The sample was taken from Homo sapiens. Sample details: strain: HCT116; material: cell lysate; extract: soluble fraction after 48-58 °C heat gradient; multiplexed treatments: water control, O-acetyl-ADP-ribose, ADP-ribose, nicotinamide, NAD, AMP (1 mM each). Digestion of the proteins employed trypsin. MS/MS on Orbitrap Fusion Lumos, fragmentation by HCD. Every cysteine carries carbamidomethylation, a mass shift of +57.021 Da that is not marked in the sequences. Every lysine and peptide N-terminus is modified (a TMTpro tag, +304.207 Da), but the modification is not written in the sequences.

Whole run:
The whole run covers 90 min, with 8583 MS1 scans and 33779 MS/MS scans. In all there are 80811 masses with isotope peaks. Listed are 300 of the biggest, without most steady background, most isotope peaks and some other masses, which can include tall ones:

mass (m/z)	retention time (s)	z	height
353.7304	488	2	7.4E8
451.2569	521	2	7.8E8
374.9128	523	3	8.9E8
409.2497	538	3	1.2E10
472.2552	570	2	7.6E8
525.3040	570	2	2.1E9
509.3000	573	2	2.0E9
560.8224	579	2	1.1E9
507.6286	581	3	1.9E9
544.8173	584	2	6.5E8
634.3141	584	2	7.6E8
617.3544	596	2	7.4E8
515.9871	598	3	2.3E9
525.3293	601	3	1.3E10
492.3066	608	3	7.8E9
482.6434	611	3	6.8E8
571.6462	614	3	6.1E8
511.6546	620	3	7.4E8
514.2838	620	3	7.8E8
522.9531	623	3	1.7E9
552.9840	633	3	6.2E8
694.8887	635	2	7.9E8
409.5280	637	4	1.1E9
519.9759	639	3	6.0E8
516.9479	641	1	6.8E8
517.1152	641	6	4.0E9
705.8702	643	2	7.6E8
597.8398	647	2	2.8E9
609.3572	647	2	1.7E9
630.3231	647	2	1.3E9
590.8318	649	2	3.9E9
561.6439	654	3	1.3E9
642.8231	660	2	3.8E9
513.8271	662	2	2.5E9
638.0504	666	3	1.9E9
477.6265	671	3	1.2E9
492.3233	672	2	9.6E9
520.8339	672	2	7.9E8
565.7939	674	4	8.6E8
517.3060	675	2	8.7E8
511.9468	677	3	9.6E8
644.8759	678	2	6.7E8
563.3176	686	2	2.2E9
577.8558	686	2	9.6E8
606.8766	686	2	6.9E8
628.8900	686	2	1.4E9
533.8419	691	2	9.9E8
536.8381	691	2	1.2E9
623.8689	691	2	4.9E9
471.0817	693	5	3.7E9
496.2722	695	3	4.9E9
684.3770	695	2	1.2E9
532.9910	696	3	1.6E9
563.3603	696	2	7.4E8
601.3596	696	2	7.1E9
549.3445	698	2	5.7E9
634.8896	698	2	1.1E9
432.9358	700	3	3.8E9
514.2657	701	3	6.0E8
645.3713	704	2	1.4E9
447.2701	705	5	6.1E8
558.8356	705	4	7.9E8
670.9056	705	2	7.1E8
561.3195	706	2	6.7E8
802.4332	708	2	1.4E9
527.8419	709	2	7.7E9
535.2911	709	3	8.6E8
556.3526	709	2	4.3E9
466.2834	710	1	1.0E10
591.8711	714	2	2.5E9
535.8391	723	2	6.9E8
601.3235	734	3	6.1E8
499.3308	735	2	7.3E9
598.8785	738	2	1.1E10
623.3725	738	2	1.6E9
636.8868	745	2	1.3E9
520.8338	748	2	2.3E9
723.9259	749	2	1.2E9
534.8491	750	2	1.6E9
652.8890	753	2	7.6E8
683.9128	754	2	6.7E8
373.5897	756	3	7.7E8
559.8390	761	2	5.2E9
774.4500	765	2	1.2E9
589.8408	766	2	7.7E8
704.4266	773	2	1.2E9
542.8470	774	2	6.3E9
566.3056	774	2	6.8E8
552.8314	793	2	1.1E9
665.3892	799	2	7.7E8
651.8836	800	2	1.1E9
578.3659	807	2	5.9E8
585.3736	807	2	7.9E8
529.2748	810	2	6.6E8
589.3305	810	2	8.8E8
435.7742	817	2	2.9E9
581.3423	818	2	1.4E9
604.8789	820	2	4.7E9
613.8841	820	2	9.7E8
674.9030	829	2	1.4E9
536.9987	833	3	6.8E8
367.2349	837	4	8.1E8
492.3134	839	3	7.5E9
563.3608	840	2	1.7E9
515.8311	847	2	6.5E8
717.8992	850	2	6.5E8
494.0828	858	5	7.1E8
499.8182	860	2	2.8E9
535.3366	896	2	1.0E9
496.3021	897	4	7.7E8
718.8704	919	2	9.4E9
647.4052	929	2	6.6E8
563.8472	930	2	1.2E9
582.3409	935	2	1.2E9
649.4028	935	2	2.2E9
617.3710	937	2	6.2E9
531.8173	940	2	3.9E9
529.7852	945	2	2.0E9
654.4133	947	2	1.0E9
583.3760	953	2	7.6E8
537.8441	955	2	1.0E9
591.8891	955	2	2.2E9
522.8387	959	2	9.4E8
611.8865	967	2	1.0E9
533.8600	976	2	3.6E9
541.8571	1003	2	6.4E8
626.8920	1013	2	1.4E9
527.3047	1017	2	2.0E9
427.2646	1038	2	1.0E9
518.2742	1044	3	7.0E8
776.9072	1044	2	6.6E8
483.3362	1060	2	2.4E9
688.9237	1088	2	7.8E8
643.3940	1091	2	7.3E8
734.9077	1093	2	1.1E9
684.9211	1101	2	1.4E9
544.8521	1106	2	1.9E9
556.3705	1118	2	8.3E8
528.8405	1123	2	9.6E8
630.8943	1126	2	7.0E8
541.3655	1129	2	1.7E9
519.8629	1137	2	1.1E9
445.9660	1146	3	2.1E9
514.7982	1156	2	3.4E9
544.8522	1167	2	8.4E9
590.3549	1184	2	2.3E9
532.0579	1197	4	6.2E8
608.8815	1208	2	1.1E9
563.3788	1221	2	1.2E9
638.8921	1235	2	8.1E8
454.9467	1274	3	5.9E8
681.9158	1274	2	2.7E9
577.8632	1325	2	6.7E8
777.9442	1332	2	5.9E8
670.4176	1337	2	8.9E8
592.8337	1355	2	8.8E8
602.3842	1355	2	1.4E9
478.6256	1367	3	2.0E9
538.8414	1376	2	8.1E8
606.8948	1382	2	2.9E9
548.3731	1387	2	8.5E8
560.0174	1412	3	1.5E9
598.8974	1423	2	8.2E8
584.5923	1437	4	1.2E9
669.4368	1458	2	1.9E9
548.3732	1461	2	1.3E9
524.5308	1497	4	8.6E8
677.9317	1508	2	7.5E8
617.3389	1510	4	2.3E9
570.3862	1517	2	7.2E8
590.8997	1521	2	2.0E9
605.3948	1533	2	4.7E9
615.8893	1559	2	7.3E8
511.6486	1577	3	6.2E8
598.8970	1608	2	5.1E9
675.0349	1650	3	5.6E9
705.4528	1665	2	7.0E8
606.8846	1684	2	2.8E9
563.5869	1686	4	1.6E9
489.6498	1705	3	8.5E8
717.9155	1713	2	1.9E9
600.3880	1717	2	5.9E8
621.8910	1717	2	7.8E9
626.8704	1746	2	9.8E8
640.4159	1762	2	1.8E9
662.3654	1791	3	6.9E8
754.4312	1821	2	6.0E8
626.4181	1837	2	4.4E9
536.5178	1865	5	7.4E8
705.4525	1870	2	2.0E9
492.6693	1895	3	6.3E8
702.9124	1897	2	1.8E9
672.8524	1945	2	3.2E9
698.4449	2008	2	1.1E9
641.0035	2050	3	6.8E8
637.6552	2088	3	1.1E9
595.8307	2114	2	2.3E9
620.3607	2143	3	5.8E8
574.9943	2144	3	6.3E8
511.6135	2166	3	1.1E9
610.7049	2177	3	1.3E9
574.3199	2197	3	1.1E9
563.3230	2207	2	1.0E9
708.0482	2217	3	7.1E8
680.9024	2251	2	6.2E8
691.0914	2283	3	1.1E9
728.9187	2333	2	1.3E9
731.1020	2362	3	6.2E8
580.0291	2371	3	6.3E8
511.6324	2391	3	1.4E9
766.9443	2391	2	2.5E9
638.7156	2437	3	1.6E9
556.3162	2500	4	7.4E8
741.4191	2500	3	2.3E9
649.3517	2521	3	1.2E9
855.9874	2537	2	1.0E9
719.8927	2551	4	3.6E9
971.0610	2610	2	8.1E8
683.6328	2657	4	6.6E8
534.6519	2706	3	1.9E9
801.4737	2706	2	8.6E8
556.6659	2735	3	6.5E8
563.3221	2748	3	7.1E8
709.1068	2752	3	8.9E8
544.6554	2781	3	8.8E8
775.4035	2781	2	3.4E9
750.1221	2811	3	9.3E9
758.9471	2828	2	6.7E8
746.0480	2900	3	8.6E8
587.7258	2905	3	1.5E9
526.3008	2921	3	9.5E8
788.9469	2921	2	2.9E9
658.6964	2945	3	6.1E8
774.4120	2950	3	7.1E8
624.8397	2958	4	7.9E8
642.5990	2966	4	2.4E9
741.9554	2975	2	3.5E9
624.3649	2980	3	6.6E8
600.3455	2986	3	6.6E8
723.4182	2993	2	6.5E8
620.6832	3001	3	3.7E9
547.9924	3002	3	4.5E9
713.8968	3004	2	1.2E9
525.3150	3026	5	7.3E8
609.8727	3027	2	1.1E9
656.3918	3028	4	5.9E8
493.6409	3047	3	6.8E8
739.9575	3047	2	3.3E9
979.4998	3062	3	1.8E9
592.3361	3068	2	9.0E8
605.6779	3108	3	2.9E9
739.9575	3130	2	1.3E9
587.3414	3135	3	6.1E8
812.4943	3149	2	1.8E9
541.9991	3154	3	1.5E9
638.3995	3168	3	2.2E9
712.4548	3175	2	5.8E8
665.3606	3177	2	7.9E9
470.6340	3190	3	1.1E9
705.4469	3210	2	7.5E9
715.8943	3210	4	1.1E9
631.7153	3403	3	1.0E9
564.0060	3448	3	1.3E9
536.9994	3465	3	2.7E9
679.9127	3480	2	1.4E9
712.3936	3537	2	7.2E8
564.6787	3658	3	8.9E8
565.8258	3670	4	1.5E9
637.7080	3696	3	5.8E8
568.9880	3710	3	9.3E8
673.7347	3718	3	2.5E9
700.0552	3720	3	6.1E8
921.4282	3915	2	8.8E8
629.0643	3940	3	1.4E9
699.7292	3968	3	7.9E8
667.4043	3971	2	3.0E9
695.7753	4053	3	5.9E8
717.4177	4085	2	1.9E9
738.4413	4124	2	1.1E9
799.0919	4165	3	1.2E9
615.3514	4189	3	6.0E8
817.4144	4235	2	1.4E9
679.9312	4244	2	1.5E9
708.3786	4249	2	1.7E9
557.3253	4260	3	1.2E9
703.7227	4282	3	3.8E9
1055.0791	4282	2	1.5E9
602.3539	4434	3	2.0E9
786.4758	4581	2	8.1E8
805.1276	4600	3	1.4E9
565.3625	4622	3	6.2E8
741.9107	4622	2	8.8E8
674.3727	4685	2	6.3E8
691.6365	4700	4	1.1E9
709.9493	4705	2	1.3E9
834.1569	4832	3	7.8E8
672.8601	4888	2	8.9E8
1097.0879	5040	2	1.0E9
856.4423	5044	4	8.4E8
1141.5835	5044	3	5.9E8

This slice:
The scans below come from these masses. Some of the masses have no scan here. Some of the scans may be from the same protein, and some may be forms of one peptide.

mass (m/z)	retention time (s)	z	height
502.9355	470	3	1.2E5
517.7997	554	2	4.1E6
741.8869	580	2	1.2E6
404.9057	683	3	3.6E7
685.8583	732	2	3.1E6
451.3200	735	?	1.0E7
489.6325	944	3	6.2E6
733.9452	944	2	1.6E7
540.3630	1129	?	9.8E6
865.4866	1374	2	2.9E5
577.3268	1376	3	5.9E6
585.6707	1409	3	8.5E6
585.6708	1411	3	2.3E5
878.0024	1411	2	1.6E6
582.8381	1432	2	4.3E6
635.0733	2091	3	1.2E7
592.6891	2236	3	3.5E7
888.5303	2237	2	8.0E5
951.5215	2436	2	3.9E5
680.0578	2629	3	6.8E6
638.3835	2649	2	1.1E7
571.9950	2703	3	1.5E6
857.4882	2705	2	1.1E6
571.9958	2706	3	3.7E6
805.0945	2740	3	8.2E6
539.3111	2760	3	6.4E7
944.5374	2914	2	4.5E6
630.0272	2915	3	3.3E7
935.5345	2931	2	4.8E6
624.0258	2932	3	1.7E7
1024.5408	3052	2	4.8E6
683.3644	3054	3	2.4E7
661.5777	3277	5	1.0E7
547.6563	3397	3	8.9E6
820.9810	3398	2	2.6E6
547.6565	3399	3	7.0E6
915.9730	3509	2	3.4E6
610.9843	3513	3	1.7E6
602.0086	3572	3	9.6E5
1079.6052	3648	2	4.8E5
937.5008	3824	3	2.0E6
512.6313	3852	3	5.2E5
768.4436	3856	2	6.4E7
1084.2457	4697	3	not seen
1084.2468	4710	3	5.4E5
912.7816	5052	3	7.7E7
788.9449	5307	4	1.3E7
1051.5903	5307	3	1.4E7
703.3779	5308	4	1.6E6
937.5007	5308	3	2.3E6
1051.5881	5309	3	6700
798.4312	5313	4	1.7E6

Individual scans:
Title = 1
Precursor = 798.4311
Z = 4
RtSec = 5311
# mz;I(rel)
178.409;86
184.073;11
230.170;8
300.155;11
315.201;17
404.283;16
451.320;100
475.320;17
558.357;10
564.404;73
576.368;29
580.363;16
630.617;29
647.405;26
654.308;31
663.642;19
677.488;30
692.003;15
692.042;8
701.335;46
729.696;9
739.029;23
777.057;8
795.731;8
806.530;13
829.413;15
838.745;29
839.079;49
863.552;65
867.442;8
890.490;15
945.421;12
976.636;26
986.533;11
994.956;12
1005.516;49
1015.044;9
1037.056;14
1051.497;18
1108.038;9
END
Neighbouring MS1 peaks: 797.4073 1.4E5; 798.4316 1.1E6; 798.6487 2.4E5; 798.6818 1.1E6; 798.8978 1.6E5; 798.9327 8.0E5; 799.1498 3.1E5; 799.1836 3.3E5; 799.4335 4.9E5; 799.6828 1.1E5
Assignments: 300.155 is int(IGE), 404.283 is b1, 451.320 is y1, 475.320 is b2, 558.357 is b3-H2O, 564.404 is y2, 576.368 is b3, 647.405 is b4, 677.488 is y3, 806.530 is y4, 863.552 is y5, 890.490 is b6, 976.636 is y6, 986.533 is y16++, 1005.516 is b7, 1037.056 is y17++
Candidate: VATAQDDITGDGTTSNVLIIGELLK with a calcium ion in place of two protons (+37.947 Da) (unlocalised)
Chance of being right: 90%
Source protein: T-complex protein 1 subunit zeta (CCT6A, P40227)

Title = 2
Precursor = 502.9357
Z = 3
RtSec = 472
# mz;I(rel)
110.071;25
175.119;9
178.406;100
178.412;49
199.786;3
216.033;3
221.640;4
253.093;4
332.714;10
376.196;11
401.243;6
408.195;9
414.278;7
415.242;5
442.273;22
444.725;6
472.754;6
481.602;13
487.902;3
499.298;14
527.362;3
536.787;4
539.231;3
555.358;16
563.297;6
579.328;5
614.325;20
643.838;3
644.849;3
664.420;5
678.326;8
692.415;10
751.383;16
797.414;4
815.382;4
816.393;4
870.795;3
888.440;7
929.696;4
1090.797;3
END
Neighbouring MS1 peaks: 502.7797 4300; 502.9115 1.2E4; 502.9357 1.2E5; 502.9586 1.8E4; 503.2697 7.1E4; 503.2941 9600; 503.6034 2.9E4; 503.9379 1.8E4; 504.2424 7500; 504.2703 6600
Assignments: 110.071 is imm(H), 175.119 is y1, 221.640 is b1++, 376.196 is y7-CH4SO++, 408.195 is y7++, 414.278 is a1, 415.242 is b4++, 442.273 is b1, 472.754 is b5++, 481.602 is parent-CH4SO+++, 499.298 is y5-CH4SO, 527.362 is a2, 536.787 is b7++, 555.358 is b2, 563.297 is y5, 614.325 is y6-CH4SO, 664.420 is a3, 678.326 is y6, 692.415 is b3, 751.383 is y7-CH4SO, 815.382 is y7, 888.440 is y8-CH4SO
Candidate: HLHHDAGIM[Oxidation]R
Chance of being right: 99%
Source protein: Golgin subfamily B member 1 (GOLGB1, Q14789)

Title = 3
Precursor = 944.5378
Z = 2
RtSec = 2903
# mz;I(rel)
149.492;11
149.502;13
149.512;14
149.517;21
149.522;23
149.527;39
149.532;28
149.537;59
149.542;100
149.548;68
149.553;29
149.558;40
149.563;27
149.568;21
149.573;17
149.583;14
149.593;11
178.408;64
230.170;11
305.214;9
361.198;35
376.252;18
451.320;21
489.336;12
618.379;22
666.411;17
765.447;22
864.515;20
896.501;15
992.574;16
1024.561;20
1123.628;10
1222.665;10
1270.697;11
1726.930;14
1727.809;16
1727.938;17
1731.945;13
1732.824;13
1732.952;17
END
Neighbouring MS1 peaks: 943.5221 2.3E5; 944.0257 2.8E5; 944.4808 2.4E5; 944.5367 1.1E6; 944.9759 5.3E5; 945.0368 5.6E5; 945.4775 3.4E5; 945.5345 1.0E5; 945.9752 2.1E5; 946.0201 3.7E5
Assignments: 305.214 is whole tag, 376.252 is b1, 451.320 is y1, 489.336 is b2, 618.379 is b3, 666.411 is y3, 765.447 is b4, 864.515 is b5, 896.501 is y5, 992.574 is b6, 1024.561 is y6, 1123.628 is y7, 1222.665 is b8, 1270.697 is y8
Candidate: ALEFVQTESQK
Chance of being right: 99%
Source protein: Golgin subfamily B member 1 (GOLGB1, Q14789)

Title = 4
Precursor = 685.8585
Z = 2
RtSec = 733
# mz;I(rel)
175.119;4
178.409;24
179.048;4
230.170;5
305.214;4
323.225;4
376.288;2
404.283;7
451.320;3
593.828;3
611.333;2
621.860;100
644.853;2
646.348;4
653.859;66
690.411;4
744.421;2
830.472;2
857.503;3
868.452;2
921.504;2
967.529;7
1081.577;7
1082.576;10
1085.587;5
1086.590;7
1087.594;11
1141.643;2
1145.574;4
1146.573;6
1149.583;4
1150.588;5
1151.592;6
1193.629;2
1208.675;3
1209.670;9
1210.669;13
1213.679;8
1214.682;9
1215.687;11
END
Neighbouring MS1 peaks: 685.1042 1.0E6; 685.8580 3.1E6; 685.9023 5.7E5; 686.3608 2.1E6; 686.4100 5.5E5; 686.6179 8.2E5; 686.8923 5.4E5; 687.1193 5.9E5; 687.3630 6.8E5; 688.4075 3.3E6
Assignments: 175.119 is y1, 305.214 is whole tag, 653.859 is parent-CH4SO++, 744.421 is b4-CH4SO, 857.503 is b5-CH4SO, 921.504 is b5
Candidate: ENM[Oxidation]ILQM[Oxidation]R
Chance of being right: 90%
Source protein: Golgin subfamily A member 4 (GOLGA4, Q13439)

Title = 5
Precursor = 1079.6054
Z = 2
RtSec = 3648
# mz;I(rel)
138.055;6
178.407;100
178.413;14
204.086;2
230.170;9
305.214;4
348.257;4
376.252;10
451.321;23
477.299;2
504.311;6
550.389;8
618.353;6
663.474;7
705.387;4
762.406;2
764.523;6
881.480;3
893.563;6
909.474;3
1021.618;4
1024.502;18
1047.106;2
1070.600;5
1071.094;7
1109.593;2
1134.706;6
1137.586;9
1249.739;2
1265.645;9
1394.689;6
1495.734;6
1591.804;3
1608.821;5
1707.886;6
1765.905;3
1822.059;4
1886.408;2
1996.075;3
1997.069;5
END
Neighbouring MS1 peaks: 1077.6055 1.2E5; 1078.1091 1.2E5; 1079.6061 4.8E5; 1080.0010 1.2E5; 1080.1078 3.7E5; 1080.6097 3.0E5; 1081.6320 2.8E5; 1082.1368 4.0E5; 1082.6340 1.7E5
Assignments: 305.214 is whole tag, 348.257 is a1, 376.252 is b1, 451.321 is y1, 504.311 is b2, 550.389 is y2, 618.353 is b3, 663.474 is y3, 705.387 is b4, 762.406 is b5, 764.523 is y4, 881.480 is a6, 893.563 is y5, 909.474 is b6, 1021.618 is y6, 1024.502 is b7, 1070.600 is parent-H2O++, 1071.094 is parent-NH3++, 1109.593 is a8, 1134.706 is y7, 1137.586 is b8, 1249.739 is y8, 1265.645 is b9, 1394.689 is b10, 1495.734 is b11, 1591.804 is b12-NH3, 1608.821 is b12, 1707.886 is b13
Candidate: AQNSGFDLQETLVK
Chance of being right: 99%
Source protein: T-complex protein 1 subunit zeta (CCT6A, P40227)

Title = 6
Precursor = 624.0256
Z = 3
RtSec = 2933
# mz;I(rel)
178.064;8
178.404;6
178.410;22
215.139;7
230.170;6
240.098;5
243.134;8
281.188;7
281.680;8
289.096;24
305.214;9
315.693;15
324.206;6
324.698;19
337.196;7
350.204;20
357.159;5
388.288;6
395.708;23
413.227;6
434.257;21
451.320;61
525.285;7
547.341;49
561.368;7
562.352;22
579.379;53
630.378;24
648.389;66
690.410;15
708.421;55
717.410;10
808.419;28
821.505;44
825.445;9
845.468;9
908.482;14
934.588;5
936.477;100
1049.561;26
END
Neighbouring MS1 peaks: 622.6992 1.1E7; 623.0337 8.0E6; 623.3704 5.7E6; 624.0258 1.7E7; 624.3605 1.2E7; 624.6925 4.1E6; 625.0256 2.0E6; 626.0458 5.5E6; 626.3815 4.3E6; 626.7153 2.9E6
Assignments: 215.139 is int(LT), 243.134 is int(LE), 281.680 is y2-NH3++, 289.096 is int(CQ), 305.214 is whole tag, 434.257 is b1, 451.320 is y1, 547.341 is b2, 561.368 is y2-H2O, 562.352 is y2-NH3, 579.379 is y2, 630.378 is b3-H2O, 648.389 is b3, 690.410 is y3-H2O, 708.421 is y3, 808.419 is b4, 821.505 is y4, 908.482 is a5, 934.588 is y5, 936.477 is b5, 1049.561 is b6
Candidate: ELTCQILEQK
Chance of being right: 99%
Source protein: Golgin subfamily A member 4 (GOLGA4, Q13439)

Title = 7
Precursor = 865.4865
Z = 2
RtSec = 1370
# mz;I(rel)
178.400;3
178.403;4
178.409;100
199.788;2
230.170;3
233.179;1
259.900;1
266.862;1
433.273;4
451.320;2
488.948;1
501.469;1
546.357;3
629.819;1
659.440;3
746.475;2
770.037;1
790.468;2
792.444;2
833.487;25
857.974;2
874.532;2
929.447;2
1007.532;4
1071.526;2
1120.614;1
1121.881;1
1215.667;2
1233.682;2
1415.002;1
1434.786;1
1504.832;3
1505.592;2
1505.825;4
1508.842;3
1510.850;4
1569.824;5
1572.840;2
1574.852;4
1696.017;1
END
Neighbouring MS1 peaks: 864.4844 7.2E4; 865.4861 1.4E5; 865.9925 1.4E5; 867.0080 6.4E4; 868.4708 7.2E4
Assignments: 433.273 is b1, 451.320 is y1, 546.357 is b2, 659.440 is b3, 746.475 is b4, 792.444 is y4-CH4SO, 833.487 is parent-CH4SO++, 874.532 is b5, 1007.532 is y6-CH4SO, 1071.526 is y6, 1120.614 is y7-CH4SO
Candidate: QLLSQM[Oxidation]EEK
Chance of being right: 90%
Source protein: Golgin subfamily A member 4 (GOLGA4, Q13439)

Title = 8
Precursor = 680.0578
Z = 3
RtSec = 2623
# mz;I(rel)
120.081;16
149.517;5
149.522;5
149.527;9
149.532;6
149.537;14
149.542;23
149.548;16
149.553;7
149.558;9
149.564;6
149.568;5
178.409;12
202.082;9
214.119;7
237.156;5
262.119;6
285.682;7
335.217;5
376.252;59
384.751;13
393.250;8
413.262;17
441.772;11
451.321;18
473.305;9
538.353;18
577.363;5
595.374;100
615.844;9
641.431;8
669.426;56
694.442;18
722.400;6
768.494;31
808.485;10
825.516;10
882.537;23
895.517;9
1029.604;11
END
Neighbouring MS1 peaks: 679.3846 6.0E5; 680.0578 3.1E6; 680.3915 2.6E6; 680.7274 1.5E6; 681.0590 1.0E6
Assignments: 120.081 is imm(F), 202.082 is int(NS), 214.119 is int(NV), 262.119 is int(FN), 376.252 is b1, 393.250 is int(PPVV), 451.321 is y1, 473.305 is b2, 538.353 is y2, 577.363 is y3-H2O, 595.374 is y3, 641.431 is a4, 669.426 is b4, 694.442 is y4, 768.494 is b5, 808.485 is y5, 825.516 is b6, 882.537 is b7, 895.517 is y6, 1029.604 is b8
Candidate: APPVVGGFNSNVGSK
Chance of being right: 99%
Source protein: D-glucuronyl C5-epimerase (GLCE, O94923)

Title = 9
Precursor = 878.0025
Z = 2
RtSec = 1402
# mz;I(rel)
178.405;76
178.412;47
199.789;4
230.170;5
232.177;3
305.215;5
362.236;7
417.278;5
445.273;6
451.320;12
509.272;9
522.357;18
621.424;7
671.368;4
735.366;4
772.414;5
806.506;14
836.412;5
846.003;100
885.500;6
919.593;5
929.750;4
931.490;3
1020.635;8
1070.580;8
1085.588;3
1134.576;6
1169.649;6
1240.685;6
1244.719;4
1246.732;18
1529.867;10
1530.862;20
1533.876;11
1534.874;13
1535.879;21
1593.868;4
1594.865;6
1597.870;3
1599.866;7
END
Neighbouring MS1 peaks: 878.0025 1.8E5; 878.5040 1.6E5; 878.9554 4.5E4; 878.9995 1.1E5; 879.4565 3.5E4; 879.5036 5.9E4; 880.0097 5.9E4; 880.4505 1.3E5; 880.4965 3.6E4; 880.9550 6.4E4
Assignments: 305.215 is whole tag, 362.236 is b1, 445.273 is b2-CH4SO, 451.320 is y1, 509.272 is b2, 522.357 is y2, 621.424 is y3, 671.368 is b4-CH4SO, 735.366 is b4, 772.414 is b5-CH4SO, 806.506 is y5, 836.412 is b5, 846.003 is parent-CH4SO++, 885.500 is b6-CH4SO, 919.593 is y6, 931.490 is b6-H2O, 1020.635 is y7, 1070.580 is b8-CH4SO, 1134.576 is b8, 1169.649 is b9-CH4SO, 1240.685 is b10-CH4SO, 1246.732 is y9
Candidate: GM[Oxidation]PETLGQVAK
Chance of being right: 99%
Source protein: TELO2-interacting protein 2 (TTI2, Q6NXR4)

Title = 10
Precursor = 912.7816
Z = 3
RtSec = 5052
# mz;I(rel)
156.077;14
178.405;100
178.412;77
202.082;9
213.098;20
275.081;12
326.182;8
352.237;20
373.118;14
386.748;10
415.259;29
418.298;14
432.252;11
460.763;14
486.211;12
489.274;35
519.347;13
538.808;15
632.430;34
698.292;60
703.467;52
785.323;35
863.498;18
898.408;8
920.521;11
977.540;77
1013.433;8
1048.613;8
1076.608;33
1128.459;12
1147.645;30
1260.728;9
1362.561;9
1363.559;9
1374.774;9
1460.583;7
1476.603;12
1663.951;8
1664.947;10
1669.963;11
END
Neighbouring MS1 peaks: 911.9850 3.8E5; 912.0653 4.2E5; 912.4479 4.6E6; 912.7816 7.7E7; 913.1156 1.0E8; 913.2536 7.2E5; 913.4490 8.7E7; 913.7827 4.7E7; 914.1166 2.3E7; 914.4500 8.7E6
Assignments: 156.077 is y1, 202.082 is int(NS), 213.098 is y2, 275.081 is int(CGG), 326.182 is y3, 373.118 is int(PDC), 418.298 is b1, 486.211 is y4, 519.347 is b2, 632.430 is b3, 698.292 is y6, 703.467 is b4, 785.323 is y7, 863.498 is b5, 898.408 is y8, 920.521 is b6, 977.540 is b7, 1013.433 is y9, 1048.613 is a8, 1076.608 is b8, 1128.459 is y10, 1147.645 is b9, 1260.728 is b10, 1362.561 is y12, 1363.559 is y12 M+1, 1374.774 is b11, 1476.603 is y13
Candidate: LTLACGGVALNSFDDLSPDCLGH
Chance of being right: 99%
Source protein: T-complex protein 1 subunit zeta (CCT6A, P40227)

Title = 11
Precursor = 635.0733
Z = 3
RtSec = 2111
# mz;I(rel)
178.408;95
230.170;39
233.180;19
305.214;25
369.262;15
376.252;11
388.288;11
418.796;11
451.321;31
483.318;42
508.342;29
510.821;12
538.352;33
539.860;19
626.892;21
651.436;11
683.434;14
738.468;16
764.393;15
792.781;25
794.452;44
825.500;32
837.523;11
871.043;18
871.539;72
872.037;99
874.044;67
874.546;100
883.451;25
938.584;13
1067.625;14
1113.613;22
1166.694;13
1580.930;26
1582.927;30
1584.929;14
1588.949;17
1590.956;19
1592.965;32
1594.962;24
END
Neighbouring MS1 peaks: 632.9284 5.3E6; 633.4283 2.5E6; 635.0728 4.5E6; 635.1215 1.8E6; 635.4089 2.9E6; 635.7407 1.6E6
Assignments: 305.214 is whole tag, 369.262 is b1++, 418.796 is b2++, 451.321 is y1, 483.318 is b3++, 538.352 is y2, 539.860 is b4++, 626.892 is b6++, 651.436 is y3, 683.434 is b7++, 738.468 is y4, 825.500 is y5, 938.584 is y6, 1067.625 is y7, 1166.694 is y8
Candidate: KVEISSLSK
Chance of being right: 99%
Source protein: Golgin subfamily A member 4 (GOLGA4, Q13439)

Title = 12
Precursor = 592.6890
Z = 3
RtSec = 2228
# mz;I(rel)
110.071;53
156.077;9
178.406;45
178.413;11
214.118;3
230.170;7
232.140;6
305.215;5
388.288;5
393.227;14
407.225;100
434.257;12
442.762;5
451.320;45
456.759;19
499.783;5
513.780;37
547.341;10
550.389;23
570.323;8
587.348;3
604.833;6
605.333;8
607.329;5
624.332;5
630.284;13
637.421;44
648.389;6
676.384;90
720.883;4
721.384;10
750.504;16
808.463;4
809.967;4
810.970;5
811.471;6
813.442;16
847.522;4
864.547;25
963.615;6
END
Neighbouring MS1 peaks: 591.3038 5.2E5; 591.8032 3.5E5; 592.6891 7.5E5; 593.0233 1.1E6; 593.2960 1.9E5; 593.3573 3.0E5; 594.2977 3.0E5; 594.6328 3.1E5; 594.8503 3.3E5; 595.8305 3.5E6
Assignments: 110.071 is imm(H), 214.118 is int(VN), 305.215 is whole tag, 407.225 is b4++, 434.257 is b1, 451.320 is y1, 456.759 is b5++, 513.780 is b6++, 547.341 is b2, 550.389 is y2, 570.323 is b7++, 604.833 is b8-H2O++, 605.333 is b8-H2O++ M+1, 637.421 is y3, 648.389 is a3, 676.384 is b3, 750.504 is y4, 813.442 is b4, 847.522 is y5-NH3, 864.547 is y5, 963.615 is y6
Candidate: ELEHVNLSVK
Chance of being right: 99%
Source protein: Golgin subfamily A member 4 (GOLGA4, Q13439)

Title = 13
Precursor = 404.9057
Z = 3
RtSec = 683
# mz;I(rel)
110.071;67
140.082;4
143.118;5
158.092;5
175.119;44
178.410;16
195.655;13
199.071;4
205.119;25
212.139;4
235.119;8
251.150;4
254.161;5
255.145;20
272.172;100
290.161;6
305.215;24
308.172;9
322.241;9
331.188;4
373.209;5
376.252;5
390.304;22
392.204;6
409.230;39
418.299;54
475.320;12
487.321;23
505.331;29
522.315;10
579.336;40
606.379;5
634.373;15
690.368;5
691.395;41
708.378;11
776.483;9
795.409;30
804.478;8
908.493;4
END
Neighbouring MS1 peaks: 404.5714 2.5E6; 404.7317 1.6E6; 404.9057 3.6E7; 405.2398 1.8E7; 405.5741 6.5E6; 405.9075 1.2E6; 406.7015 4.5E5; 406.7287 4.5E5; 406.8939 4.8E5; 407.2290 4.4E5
Assignments: 110.071 is imm(H), 158.092 is y1-NH3, 175.119 is y1, 205.119 is y3++, 235.119 is int(HP), 251.150 is int(LH), 254.161 is y2-H2O, 255.145 is y2-NH3, 272.172 is y2, 305.215 is whole tag, 308.172 is int(GLH), 390.304 is a1, 392.204 is y3-NH3, 409.230 is y3, 418.299 is b1, 487.321 is b2-H2O, 505.331 is b2, 522.315 is y4, 579.336 is y5, 606.379 is a3, 634.373 is b3, 690.368 is y6-H2O, 691.395 is b4, 708.378 is y6, 776.483 is a5, 795.409 is y7, 804.478 is b5
Candidate: ISEGLHPR
Chance of being right: 99%
Source protein: T-complex protein 1 subunit zeta (CCT6A, P40227) (or a close relative)

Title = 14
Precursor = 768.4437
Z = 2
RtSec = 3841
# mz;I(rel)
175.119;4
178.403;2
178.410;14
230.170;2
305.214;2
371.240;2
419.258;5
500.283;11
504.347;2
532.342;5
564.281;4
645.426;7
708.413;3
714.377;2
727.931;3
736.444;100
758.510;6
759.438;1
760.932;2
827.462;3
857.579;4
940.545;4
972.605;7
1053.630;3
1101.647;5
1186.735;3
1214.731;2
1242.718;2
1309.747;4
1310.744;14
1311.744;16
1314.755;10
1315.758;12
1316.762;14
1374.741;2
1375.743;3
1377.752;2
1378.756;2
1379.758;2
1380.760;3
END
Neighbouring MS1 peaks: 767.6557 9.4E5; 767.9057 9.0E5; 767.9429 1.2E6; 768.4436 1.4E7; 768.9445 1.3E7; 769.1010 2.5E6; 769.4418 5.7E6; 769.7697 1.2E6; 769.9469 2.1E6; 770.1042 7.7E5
Assignments: 175.119 is y1, 305.214 is whole tag, 371.240 is y3-CH4SO, 419.258 is b1, 500.283 is y4-CH4SO, 504.347 is a2, 532.342 is b2, 564.281 is y4, 645.426 is b3, 714.377 is y6-CH4SO, 736.444 is parent-CH4SO++, 758.510 is b4, 759.438 is parent-H2O++, 827.462 is y7-CH4SO, 857.579 is b5, 940.545 is y8-CH4SO, 972.605 is b6, 1053.630 is y9-CH4SO, 1101.647 is b7, 1186.735 is a8, 1214.731 is b8
Candidate: NILLVDEIM[Oxidation]R
Chance of being right: 99%
Source protein: T-complex protein 1 subunit zeta (CCT6A, P40227) (or a close relative)

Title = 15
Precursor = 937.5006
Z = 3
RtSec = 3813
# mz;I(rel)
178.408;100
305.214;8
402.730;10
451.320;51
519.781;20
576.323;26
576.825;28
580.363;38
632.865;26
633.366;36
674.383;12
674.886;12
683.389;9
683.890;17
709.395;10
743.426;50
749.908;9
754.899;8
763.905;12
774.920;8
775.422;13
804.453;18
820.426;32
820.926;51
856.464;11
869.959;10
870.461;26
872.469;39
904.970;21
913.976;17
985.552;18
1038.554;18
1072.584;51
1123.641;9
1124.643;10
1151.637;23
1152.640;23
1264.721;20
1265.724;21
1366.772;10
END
Assignments: 305.214 is whole tag, 402.730 is b4++, 451.320 is y1, 519.781 is b6++, 576.323 is b7++, 576.825 is b7++ M+1, 580.363 is y2, 632.865 is b8++, 633.366 is b8++ M+1, 674.383 is b9-H2O++, 674.886 is b9-H2O++ M+1, 683.389 is b9++, 743.426 is y3, 804.453 is b4, 820.426 is b11++, 820.926 is b11++ M+1, 869.959 is b12++, 872.469 is y4, 904.970 is b13-NH3++, 985.552 is y5, 1038.554 is b6, 1072.584 is y6, 1123.641 is a7, 1124.643 is a7 M+1, 1151.637 is b7, 1152.640 is b7 M+1, 1264.721 is b8, 1265.724 is b8 M+1
Candidate: RVEDAYILTCNVSLEYEK
Chance of being right: 99%
Source protein: T-complex protein 1 subunit zeta (CCT6A, P40227)

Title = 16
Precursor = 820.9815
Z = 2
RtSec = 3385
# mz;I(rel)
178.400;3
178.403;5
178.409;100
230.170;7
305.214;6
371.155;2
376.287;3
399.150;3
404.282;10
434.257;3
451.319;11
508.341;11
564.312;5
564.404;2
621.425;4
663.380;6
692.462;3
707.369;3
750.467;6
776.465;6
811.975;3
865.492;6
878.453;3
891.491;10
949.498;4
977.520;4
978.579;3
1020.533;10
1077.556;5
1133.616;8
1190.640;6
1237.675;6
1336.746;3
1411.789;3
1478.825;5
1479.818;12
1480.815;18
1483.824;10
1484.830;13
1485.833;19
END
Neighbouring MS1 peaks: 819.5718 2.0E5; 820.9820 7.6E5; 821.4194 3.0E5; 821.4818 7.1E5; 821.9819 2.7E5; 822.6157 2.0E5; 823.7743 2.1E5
Assignments: 305.214 is whole tag, 376.287 is a1, 404.282 is b1, 451.319 is y1, 508.341 is y2, 564.312 is b2, 621.425 is y3, 663.380 is b3, 750.467 is y4, 776.465 is b4, 811.975 is parent-H2O++, 865.492 is y5, 891.491 is b5, 978.579 is y6, 1020.533 is b6, 1133.616 is b7, 1190.640 is b8, 1237.675 is y8
Candidate: VCVIDEIGK
Chance of being right: 99%
Source protein: Cancer-related nucleoside-triphosphatase (NTPCR, Q9BSD7)

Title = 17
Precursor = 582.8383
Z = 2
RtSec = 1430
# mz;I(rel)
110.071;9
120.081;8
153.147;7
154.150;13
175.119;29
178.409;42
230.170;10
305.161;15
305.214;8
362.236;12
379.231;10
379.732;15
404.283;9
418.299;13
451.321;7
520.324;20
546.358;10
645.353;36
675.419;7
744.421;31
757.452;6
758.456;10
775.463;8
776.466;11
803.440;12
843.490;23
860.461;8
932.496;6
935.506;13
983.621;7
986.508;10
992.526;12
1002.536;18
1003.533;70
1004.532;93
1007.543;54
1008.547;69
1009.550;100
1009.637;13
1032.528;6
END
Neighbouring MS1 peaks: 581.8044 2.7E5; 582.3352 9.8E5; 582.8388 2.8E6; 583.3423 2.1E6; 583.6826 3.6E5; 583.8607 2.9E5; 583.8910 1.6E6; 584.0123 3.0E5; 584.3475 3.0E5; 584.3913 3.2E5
Assignments: 120.081 is imm(F), 175.119 is y1, 305.161 is y2-NH3, 305.214 is whole tag, 362.236 is b1, 520.324 is y4, 645.353 is b4, 744.421 is b5, 803.440 is y7, 843.490 is b6
Candidate: GPGEVVFR
Chance of being right: 98%
Source protein: Ecto-ADP-ribosyltransferase 5 (ART5, Q96L15)

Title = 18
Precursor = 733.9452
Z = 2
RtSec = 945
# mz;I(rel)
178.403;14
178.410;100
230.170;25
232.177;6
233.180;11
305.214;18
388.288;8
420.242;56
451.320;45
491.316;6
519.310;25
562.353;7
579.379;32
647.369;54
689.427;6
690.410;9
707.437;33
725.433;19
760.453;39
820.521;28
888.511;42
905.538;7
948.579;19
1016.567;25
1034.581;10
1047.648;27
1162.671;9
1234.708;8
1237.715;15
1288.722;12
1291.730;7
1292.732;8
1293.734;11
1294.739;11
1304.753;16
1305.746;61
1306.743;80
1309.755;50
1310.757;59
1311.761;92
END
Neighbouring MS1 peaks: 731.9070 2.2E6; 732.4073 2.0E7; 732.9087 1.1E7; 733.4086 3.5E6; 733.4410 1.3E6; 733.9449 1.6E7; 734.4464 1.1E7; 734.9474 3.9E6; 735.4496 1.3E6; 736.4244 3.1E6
Assignments: 305.214 is whole tag, 420.242 is b1, 451.320 is y1, 491.316 is a2, 519.310 is b2, 562.353 is y2-NH3, 579.379 is y2, 647.369 is b3, 689.427 is y3-H2O, 690.410 is y3-NH3, 707.437 is y3, 725.433 is parent-NH3++, 760.453 is b4, 820.521 is y4, 888.511 is b5, 948.579 is y5, 1016.567 is b6, 1047.648 is y6
Candidate: DVQLQQK
Chance of being right: 99%
Source protein: Golgin subfamily B member 1 (GOLGB1, Q14789)

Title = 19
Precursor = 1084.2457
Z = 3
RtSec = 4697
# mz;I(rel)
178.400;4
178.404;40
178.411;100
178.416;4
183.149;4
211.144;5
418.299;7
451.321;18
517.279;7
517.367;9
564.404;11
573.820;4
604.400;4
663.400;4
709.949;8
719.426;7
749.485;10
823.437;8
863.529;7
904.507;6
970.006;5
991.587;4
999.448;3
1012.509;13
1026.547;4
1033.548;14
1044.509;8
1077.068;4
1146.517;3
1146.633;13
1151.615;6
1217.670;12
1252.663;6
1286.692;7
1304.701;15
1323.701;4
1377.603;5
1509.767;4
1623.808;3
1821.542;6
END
Assignments: 183.149 is int(PL-CO), 211.144 is int(PL), 418.299 is b1, 451.321 is y1, 517.367 is b2, 564.404 is y2, 604.400 is b3, 719.426 is b4, 749.485 is y4, 863.529 is y5, 904.507 is b6, 991.587 is y6, 1033.548 is b7, 1146.633 is b8, 1151.615 is y7, 1217.670 is b9, 1252.663 is y8, 1286.692 is b10-H2O, 1304.701 is b10, 1323.701 is y9, 1509.767 is y11, 1623.808 is y12
Candidate: LVSDGQELASPLLNGEATCQNGQLK
Chance of being right: 99%
Source protein: Zinc finger protein 239 (ZNF239, Q16600)

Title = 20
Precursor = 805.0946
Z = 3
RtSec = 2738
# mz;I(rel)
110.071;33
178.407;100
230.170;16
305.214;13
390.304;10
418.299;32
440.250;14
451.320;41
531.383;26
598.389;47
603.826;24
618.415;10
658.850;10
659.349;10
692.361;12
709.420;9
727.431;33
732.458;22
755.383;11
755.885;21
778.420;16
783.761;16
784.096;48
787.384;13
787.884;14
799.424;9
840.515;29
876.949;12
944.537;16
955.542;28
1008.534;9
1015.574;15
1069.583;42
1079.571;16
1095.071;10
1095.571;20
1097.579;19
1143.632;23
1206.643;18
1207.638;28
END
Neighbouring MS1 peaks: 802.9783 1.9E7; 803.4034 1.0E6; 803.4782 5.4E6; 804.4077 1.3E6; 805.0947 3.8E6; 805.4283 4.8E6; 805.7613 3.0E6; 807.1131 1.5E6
Assignments: 110.071 is imm(H), 305.214 is whole tag, 390.304 is a1, 418.299 is b1, 451.320 is y1, 531.383 is b2, 598.389 is y2, 603.826 is y7++, 618.415 is b3, 658.850 is y8-H2O++, 659.349 is y8-H2O++ M+1, 709.420 is y3-H2O, 727.431 is y3, 732.458 is b4, 783.761 is parent-CH4SO+++, 787.384 is b11++, 787.884 is b11++ M+1, 799.424 is parent-NH3+++, 840.515 is y4, 944.537 is b6-CH4SO, 955.542 is y5, 1008.534 is b6, 1015.574 is b7-CH4SO, 1069.583 is y6, 1079.571 is b7, 1143.632 is b8-CH4SO, 1206.643 is y7, 1207.638 is b8
Candidate: LLSNM[Oxidation]EAQHNDLEFK
Chance of being right: 99%
Source protein: Golgin subfamily A member 4 (GOLGA4, Q13439)

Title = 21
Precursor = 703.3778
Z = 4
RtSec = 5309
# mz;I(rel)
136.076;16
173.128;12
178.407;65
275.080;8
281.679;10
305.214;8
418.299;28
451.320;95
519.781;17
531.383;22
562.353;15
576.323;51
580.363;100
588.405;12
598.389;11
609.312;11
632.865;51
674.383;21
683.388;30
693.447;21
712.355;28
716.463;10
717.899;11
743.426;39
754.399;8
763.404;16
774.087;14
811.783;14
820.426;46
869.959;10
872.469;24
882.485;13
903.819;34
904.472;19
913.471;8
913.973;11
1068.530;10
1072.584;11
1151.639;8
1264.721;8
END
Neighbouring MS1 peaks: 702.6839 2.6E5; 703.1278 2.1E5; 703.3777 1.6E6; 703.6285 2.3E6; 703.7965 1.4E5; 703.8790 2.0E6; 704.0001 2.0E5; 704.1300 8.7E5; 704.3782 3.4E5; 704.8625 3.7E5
The same neutral mass as scan 15, at another charge, but 25 min later. Recurring here: scan 15's b9++, b11++, b12++, y1, y2, y3, y4 and y6.
Assignments: 136.076 is imm(Y), 275.080 is int(CN), 281.679 is y2-H2O++, 305.214 is whole tag, 451.320 is y1, 519.781 is b6++, 562.353 is y2-H2O, 576.323 is b7++, 580.363 is y2, 632.865 is b8++, 674.383 is b9-H2O++, 683.388 is b9++, 743.426 is y3, 754.399 is b10-H2O++, 763.404 is b10++, 820.426 is b11++, 869.959 is b12++, 872.469 is y4, 904.472 is b13-H2O++, 913.471 is b13++, 913.973 is b13++ M+1, 1072.584 is y6, 1151.639 is b7, 1264.721 is b8
Candidate: RVEDAYILTCNVSLEYEK
Chance of being right: 99%
Source protein: T-complex protein 1 subunit zeta (CCT6A, P40227)

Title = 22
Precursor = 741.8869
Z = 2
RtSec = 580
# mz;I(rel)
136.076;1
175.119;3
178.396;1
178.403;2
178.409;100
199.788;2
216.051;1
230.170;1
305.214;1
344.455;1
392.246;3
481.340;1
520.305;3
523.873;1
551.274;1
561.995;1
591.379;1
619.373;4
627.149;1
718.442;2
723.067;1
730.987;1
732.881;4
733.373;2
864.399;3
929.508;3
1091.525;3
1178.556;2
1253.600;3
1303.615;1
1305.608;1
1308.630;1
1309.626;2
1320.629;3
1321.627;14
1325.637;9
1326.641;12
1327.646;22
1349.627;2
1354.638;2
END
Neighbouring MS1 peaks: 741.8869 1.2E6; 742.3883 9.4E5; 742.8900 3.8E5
Assignments: 175.119 is y1, 305.214 is whole tag, 392.246 is b1, 520.305 is b2, 591.379 is a3, 619.373 is b3, 718.442 is b4, 732.881 is parent-H2O++, 733.373 is parent-NH3++, 864.399 is y7, 1091.525 is y9
Candidate: SQVVSCSQQR
Chance of being right: 65%
Not ruled out: none of these (35%)
Source protein: Zinc finger protein 239 (ZNF239, Q16600), if the peptide is right

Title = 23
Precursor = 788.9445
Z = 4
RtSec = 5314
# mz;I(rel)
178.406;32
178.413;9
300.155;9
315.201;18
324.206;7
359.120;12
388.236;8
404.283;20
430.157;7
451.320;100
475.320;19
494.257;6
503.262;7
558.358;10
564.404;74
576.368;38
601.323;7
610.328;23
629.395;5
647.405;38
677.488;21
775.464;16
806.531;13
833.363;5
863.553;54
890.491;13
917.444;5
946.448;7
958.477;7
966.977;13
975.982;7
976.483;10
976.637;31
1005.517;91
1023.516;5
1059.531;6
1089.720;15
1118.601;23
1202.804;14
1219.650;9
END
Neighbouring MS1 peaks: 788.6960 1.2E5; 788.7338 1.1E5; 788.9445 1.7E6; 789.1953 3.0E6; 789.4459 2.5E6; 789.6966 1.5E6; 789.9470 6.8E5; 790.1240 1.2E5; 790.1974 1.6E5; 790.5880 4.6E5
Against scan 1, this peptide measures about 37.95 Da lighter. The peaks in common include scan 1's b6, b7, y1, y2, y3, y4, y5 and y6.
Assignments: 300.155 is int(IGE), 359.120 is int(QDD), 404.283 is b1, 430.157 is int(AQDD), 451.320 is y1, 475.320 is b2, 558.358 is b3-H2O, 564.404 is y2, 576.368 is b3, 629.395 is b4-H2O, 647.405 is b4, 677.488 is y3, 775.464 is b5, 806.531 is y4, 863.553 is y5, 890.491 is b6, 976.637 is y6, 1005.517 is b7, 1089.720 is y7, 1118.601 is b8, 1202.804 is y8, 1219.650 is b9
Candidate: VATAQDDITGDGTTSNVLIIGELLK
Chance of being right: 99%
Source protein: T-complex protein 1 subunit zeta (CCT6A, P40227)

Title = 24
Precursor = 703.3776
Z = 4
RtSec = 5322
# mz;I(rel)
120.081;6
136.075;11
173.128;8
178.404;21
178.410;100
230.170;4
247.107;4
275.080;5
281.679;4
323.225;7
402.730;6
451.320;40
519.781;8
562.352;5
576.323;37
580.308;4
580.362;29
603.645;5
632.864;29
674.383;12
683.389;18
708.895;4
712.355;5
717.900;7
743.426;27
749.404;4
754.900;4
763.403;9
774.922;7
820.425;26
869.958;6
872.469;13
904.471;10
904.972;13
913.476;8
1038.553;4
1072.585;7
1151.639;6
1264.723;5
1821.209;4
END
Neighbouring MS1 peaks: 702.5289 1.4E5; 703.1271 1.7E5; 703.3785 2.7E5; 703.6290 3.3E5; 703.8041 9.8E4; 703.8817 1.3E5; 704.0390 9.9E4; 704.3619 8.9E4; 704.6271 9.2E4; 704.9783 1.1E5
Same precursor as scan 21 and at about the same time. The peaks in common include that scan's b11++, b12++, b13++, y1, y2, y3, y4 and y6.
Assignments: 136.075 is imm(Y), 275.080 is int(CN), 281.679 is y2-H2O++, 402.730 is b4++, 451.320 is y1, 519.781 is b6++, 562.352 is y2-H2O, 576.323 is b7++, 580.362 is y2, 632.864 is b8++, 674.383 is b9-H2O++, 683.389 is b9++, 743.426 is y3, 763.403 is b10++, 820.425 is b11++, 869.958 is b12++, 872.469 is y4, 904.471 is b13-H2O++, 904.972 is b13-H2O++ M+1, 913.476 is b13++, 1038.553 is b6, 1072.585 is y6, 1151.639 is b7, 1264.723 is b8
Candidate: RVEDAYILTCNVSLEYEK
Chance of being right: 99%
Source protein: T-complex protein 1 subunit zeta (CCT6A, P40227)

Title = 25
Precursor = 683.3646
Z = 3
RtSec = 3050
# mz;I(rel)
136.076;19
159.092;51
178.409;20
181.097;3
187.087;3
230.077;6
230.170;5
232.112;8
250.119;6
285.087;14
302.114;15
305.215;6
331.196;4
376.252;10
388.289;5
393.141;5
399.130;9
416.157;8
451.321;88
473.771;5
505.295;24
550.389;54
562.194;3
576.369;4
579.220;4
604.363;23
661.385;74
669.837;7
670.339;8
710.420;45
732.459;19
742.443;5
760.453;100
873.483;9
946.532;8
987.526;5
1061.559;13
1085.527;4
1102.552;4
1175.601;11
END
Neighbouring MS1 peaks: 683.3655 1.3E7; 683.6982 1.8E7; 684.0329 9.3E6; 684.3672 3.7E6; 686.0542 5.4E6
Assignments: 136.076 is imm(Y), 159.092 is imm(W), 230.077 is int(DN), 302.114 is int(WD), 305.215 is whole tag, 376.252 is b1, 393.141 is int(DNY), 416.157 is int(WDN), 451.321 is y1, 505.295 is b2, 550.389 is y2, 576.369 is a3, 579.220 is int(WDNY), 604.363 is b3, 661.385 is b4, 710.420 is y3, 732.459 is a5, 742.443 is b5-H2O, 760.453 is b5, 873.483 is y4, 946.532 is b6, 987.526 is y5, 1061.559 is b7, 1085.527 is y6-NH3, 1102.552 is y6, 1175.601 is b8
Candidate: AEVGVWDNYCVK
Chance of being right: 99%
Source protein: T-complex protein 1 subunit zeta (CCT6A, P40227)

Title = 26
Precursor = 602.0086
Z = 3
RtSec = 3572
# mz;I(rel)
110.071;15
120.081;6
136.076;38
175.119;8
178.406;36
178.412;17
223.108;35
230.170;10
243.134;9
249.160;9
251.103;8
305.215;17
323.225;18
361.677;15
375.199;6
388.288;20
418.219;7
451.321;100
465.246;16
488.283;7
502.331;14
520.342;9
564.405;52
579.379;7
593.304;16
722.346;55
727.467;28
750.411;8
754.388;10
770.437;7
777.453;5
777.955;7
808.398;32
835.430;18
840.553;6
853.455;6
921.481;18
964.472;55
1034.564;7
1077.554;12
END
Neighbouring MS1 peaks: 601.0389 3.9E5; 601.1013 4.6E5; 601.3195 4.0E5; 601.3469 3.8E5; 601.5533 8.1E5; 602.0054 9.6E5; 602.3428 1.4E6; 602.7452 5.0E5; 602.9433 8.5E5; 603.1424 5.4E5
Assignments: 136.076 is imm(Y), 243.134 is int(EI), 305.215 is whole tag, 451.321 is y1, 465.246 is b1, 564.405 is y2, 593.304 is b2, 722.346 is b3, 727.467 is y3, 835.430 is b4, 840.553 is y4, 964.472 is b5, 1077.554 is b6
Candidate: CQEIEIYLK
Chance of being right: 99%
Source protein: Golgin subfamily B member 1 (GOLGB1, Q14789)

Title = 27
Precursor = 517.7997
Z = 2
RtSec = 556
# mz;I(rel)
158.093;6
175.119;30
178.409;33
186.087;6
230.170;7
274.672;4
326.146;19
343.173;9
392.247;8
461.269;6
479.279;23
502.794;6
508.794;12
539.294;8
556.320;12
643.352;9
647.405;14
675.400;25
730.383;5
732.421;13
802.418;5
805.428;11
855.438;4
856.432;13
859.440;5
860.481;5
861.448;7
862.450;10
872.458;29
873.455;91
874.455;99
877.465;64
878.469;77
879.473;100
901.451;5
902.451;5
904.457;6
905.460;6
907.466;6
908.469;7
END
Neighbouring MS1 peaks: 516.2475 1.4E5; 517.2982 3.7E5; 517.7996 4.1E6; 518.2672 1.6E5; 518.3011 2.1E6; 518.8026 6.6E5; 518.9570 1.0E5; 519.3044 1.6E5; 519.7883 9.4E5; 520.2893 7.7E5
Assignments: 158.093 is y1-NH3, 175.119 is y1, 343.173 is y3-NH3, 392.247 is b1, 461.269 is b2-H2O, 479.279 is b2, 508.794 is parent-H2O++, 539.294 is y5-NH3, 556.320 is y5, 643.352 is y6, 647.405 is a4, 675.400 is b4, 732.421 is b5, 860.481 is b6
Candidate: SSPVGQR
Chance of being right: 99%
Source protein: Target of Myb1 membrane trafficking protein (TOM1, O60784)

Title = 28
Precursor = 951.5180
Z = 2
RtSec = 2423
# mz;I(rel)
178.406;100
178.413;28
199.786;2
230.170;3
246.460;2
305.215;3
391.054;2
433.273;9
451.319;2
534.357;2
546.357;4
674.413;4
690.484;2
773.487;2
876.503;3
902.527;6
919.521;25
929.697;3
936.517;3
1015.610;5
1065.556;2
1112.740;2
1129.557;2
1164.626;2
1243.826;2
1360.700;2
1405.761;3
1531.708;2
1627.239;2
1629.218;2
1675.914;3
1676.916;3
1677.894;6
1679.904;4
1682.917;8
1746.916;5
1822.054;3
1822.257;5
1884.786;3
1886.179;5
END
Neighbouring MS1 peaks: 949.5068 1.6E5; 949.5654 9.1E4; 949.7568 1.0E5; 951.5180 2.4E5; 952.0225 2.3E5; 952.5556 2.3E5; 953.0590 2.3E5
Assignments: 305.215 is whole tag, 433.273 is b1, 451.319 is y1, 534.357 is y2-CH4SO, 546.357 is b2, 674.413 is b3, 773.487 is b4, 902.527 is b5, 919.521 is parent-CH4SO++, 936.517 is y5-CH4SO, 1015.610 is b6, 1065.556 is y6-CH4SO, 1129.557 is y6, 1164.626 is y7-CH4SO, 1405.761 is y9-CH4SO
Candidate: QLQVELCEM[Oxidation]K
Chance of being right: 90%
Source protein: Golgin subfamily B member 1 (GOLGB1, Q14789)

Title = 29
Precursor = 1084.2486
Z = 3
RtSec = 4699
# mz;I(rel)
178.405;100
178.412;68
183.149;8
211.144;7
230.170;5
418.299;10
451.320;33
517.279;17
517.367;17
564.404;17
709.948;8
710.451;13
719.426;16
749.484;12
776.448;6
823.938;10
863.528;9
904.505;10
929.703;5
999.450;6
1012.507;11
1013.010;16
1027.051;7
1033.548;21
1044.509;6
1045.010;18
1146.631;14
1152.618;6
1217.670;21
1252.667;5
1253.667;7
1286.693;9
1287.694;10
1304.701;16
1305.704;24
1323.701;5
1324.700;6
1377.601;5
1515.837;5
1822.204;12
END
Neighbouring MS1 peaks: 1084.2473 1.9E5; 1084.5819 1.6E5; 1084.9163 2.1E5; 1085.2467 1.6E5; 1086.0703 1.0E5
The same precursor as scan 19 and at about the same time. The peaks in common include that scan's b9, b10, y1, y2, y4, y5, y8 and y9.
Assignments: 183.149 is int(PL-CO), 211.144 is int(PL), 418.299 is b1, 451.320 is y1, 517.367 is b2, 564.404 is y2, 719.426 is b4, 749.484 is y4, 776.448 is b5, 863.528 is y5, 904.505 is b6, 1033.548 is b7, 1146.631 is b8, 1217.670 is b9, 1252.667 is y8, 1253.667 is y8 M+1, 1286.693 is b10-H2O, 1287.694 is b10-H2O M+1, 1304.701 is b10, 1305.704 is b10 M+1, 1323.701 is y9, 1324.700 is y9 M+1
Candidate: LVSDGQELASPLLNGEATCQNGQLK
Chance of being right: 99%
Source protein: Zinc finger protein 239 (ZNF239, Q16600)

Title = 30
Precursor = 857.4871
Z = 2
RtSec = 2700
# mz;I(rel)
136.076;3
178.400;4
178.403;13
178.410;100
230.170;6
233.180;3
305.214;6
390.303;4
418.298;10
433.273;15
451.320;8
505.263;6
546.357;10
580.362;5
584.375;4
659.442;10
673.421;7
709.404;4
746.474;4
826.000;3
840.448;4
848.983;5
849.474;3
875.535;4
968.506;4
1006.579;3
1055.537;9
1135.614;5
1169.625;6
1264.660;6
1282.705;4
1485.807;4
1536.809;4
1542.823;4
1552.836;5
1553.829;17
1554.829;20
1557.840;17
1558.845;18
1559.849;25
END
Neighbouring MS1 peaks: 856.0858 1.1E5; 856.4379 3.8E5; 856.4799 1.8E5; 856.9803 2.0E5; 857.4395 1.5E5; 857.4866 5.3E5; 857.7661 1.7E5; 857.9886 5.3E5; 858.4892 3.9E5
Against scan 7, this peptide measures about 16.00 Da lighter. The peaks in common include that scan's b1, b2, b3, b4 and y1. Shifted by that mass: that scan's y6 to 1055.537.
Assignments: 305.214 is whole tag, 433.273 is b1, 451.320 is y1, 546.357 is b2, 580.362 is y2, 659.442 is b3, 709.404 is y3, 746.474 is b4, 840.448 is y4, 848.983 is parent-NH3++, 968.506 is y5, 1055.537 is y6
Candidate: QLLSQMEEK
Chance of being right: 99%
Source protein: Golgin subfamily A member 4 (GOLGA4, Q13439)

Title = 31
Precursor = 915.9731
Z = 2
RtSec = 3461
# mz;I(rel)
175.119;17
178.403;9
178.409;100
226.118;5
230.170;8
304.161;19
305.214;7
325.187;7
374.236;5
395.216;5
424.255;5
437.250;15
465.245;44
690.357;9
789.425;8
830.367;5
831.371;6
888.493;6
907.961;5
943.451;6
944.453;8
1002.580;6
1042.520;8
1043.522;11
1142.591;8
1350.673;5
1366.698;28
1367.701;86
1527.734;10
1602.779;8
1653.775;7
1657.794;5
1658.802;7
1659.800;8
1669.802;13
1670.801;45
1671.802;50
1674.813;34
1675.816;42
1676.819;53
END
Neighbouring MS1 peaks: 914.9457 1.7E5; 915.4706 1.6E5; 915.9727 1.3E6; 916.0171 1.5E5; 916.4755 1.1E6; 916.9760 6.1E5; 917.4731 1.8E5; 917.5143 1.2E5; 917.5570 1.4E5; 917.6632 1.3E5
Assignments: 175.119 is y1, 304.161 is y2, 305.214 is whole tag, 325.187 is int(PQV), 424.255 is int(PQVV), 437.250 is a1, 465.245 is b1, 690.357 is b3, 789.425 is b4, 830.367 is y6, 888.493 is b5, 943.451 is y7, 1042.520 is y8, 1043.522 is y8 M+1, 1366.698 is y11
Candidate: CPQVVISFYEER
Chance of being right: 99%
Source protein: Chromobox protein homolog 1 (CBX1, P83916)

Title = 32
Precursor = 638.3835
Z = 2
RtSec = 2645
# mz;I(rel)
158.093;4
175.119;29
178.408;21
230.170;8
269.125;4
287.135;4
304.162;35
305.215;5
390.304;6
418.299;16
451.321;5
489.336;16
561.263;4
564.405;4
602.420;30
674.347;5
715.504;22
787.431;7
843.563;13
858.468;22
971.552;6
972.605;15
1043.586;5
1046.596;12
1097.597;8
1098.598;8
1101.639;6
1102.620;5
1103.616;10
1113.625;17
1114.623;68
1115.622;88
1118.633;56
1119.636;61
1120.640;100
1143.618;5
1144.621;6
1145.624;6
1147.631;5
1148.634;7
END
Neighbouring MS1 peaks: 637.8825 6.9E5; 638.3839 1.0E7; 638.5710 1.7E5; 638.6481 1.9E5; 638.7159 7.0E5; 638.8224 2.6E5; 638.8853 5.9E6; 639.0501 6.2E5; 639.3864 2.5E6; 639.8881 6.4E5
Assignments: 158.093 is y1-NH3, 175.119 is y1, 287.135 is y2-NH3, 304.162 is y2, 305.215 is whole tag, 390.304 is a1, 418.299 is b1, 489.336 is b2, 561.263 is y4, 602.420 is b3, 674.347 is y5, 715.504 is b4, 787.431 is y6, 843.563 is b5, 858.468 is y7, 972.605 is b6, 1101.639 is b7
Candidate: LALLQEER
Chance of being right: 99%
Source protein: Golgin subfamily B member 1 (GOLGB1, Q14789)

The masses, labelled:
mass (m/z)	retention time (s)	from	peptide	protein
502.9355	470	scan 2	HLHHDAGIM[Oxidation]R	GOLGB1
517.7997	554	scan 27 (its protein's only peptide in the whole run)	SSPVGQR	TOM1 (rests on one peptide)
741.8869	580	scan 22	SQVVSCSQQR (uncertain)	ZNF239, if the peptide is right
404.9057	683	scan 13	ISEGLHPR	CCT6A (or a close relative)
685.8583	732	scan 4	ENM[Oxidation]ILQM[Oxidation]R	GOLGA4
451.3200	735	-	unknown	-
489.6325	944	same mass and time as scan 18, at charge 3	DVQLQQK	GOLGB1
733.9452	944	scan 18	DVQLQQK	GOLGB1
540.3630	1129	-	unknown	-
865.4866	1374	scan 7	QLLSQM[Oxidation]EEK	GOLGA4
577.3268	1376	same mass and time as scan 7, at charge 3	QLLSQM[Oxidation]EEK	GOLGA4
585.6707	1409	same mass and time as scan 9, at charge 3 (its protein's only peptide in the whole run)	GM[Oxidation]PETLGQVAK	TTI2 (rests on one peptide)
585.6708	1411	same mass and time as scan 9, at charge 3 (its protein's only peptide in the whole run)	GM[Oxidation]PETLGQVAK	TTI2 (rests on one peptide)
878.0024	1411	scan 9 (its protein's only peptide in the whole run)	GM[Oxidation]PETLGQVAK	TTI2 (rests on one peptide)
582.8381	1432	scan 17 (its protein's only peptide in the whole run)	GPGEVVFR	ART5 (rests on one peptide)
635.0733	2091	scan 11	KVEISSLSK	GOLGA4
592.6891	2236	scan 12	ELEHVNLSVK	GOLGA4
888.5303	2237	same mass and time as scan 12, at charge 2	ELEHVNLSVK	GOLGA4
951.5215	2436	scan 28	QLQVELCEM[Oxidation]K	GOLGB1
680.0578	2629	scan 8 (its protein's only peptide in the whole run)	APPVVGGFNSNVGSK	GLCE (rests on one peptide)
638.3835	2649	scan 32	LALLQEER	GOLGB1
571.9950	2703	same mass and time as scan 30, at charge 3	QLLSQMEEK	GOLGA4
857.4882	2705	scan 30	QLLSQMEEK	GOLGA4
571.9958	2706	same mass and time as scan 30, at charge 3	QLLSQMEEK	GOLGA4
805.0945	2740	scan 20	LLSNM[Oxidation]EAQHNDLEFK	GOLGA4
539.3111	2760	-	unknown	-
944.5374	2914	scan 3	ALEFVQTESQK	GOLGB1
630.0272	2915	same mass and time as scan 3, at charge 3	ALEFVQTESQK	GOLGB1
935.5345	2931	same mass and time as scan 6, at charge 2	ELTCQILEQK	GOLGA4
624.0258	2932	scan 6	ELTCQILEQK	GOLGA4
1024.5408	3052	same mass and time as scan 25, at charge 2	AEVGVWDNYCVK	CCT6A
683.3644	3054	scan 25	AEVGVWDNYCVK	CCT6A
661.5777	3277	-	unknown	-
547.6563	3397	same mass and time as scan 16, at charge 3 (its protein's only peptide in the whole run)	VCVIDEIGK	NTPCR (rests on one peptide)
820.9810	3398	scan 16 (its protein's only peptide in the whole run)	VCVIDEIGK	NTPCR (rests on one peptide)
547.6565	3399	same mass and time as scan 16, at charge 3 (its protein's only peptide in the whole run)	VCVIDEIGK	NTPCR (rests on one peptide)
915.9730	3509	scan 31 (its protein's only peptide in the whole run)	CPQVVISFYEER	CBX1 (rests on one peptide)
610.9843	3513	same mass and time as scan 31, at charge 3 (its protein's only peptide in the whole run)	CPQVVISFYEER	CBX1 (rests on one peptide)
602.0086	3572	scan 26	CQEIEIYLK	GOLGB1
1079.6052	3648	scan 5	AQNSGFDLQETLVK	CCT6A
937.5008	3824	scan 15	RVEDAYILTCNVSLEYEK	CCT6A
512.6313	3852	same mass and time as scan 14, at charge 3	NILLVDEIM[Oxidation]R	CCT6A (or a close relative)
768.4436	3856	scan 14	NILLVDEIM[Oxidation]R	CCT6A (or a close relative)
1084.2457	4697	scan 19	LVSDGQELASPLLNGEATCQNGQLK	ZNF239
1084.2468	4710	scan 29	LVSDGQELASPLLNGEATCQNGQLK	ZNF239
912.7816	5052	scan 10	LTLACGGVALNSFDDLSPDCLGH	CCT6A
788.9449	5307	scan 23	VATAQDDITGDGTTSNVLIIGELLK	CCT6A
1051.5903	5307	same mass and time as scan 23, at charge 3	VATAQDDITGDGTTSNVLIIGELLK	CCT6A
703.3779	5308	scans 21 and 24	RVEDAYILTCNVSLEYEK	CCT6A
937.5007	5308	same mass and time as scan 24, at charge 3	RVEDAYILTCNVSLEYEK	CCT6A
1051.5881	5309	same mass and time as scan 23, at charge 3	VATAQDDITGDGTTSNVLIIGELLK	CCT6A
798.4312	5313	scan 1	VATAQDDITGDGTTSNVLIIGELLK with a calcium ion in place of two protons (+37.947 Da) (unlocalised)	CCT6A

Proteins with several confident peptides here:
- Scans 1, 5, 10, 13, 14, 15, 21, 23, 24 and 25: 7 peptides of T-complex protein 1 subunit zeta (CCT6A, P40227). These scans cover residues 80-104, 110-117, 224-241, 324-346, 452-465, 490-501 and 514-523 of its 531 residues. 2 of the peptides could also come from a close relative.
- Scans 2, 3, 18, 26, 28 and 32: 6 peptides of Golgin subfamily B member 1 (GOLGB1, Q14789). These scans cover residues 72-78, 1055-1063, 1456-1465, 1541-1548, 2044-2054 and 2686-2695 of its 3259 residues.
- Scans 4, 6, 7, 11, 12, 20 and 30: 6 peptides of Golgin subfamily A member 4 (GOLGA4, Q13439). These scans cover residues 910-917, 1366-1374, 1607-1616, 1654-1662, 1846-1855 and 1917-1931 of its 2230 residues.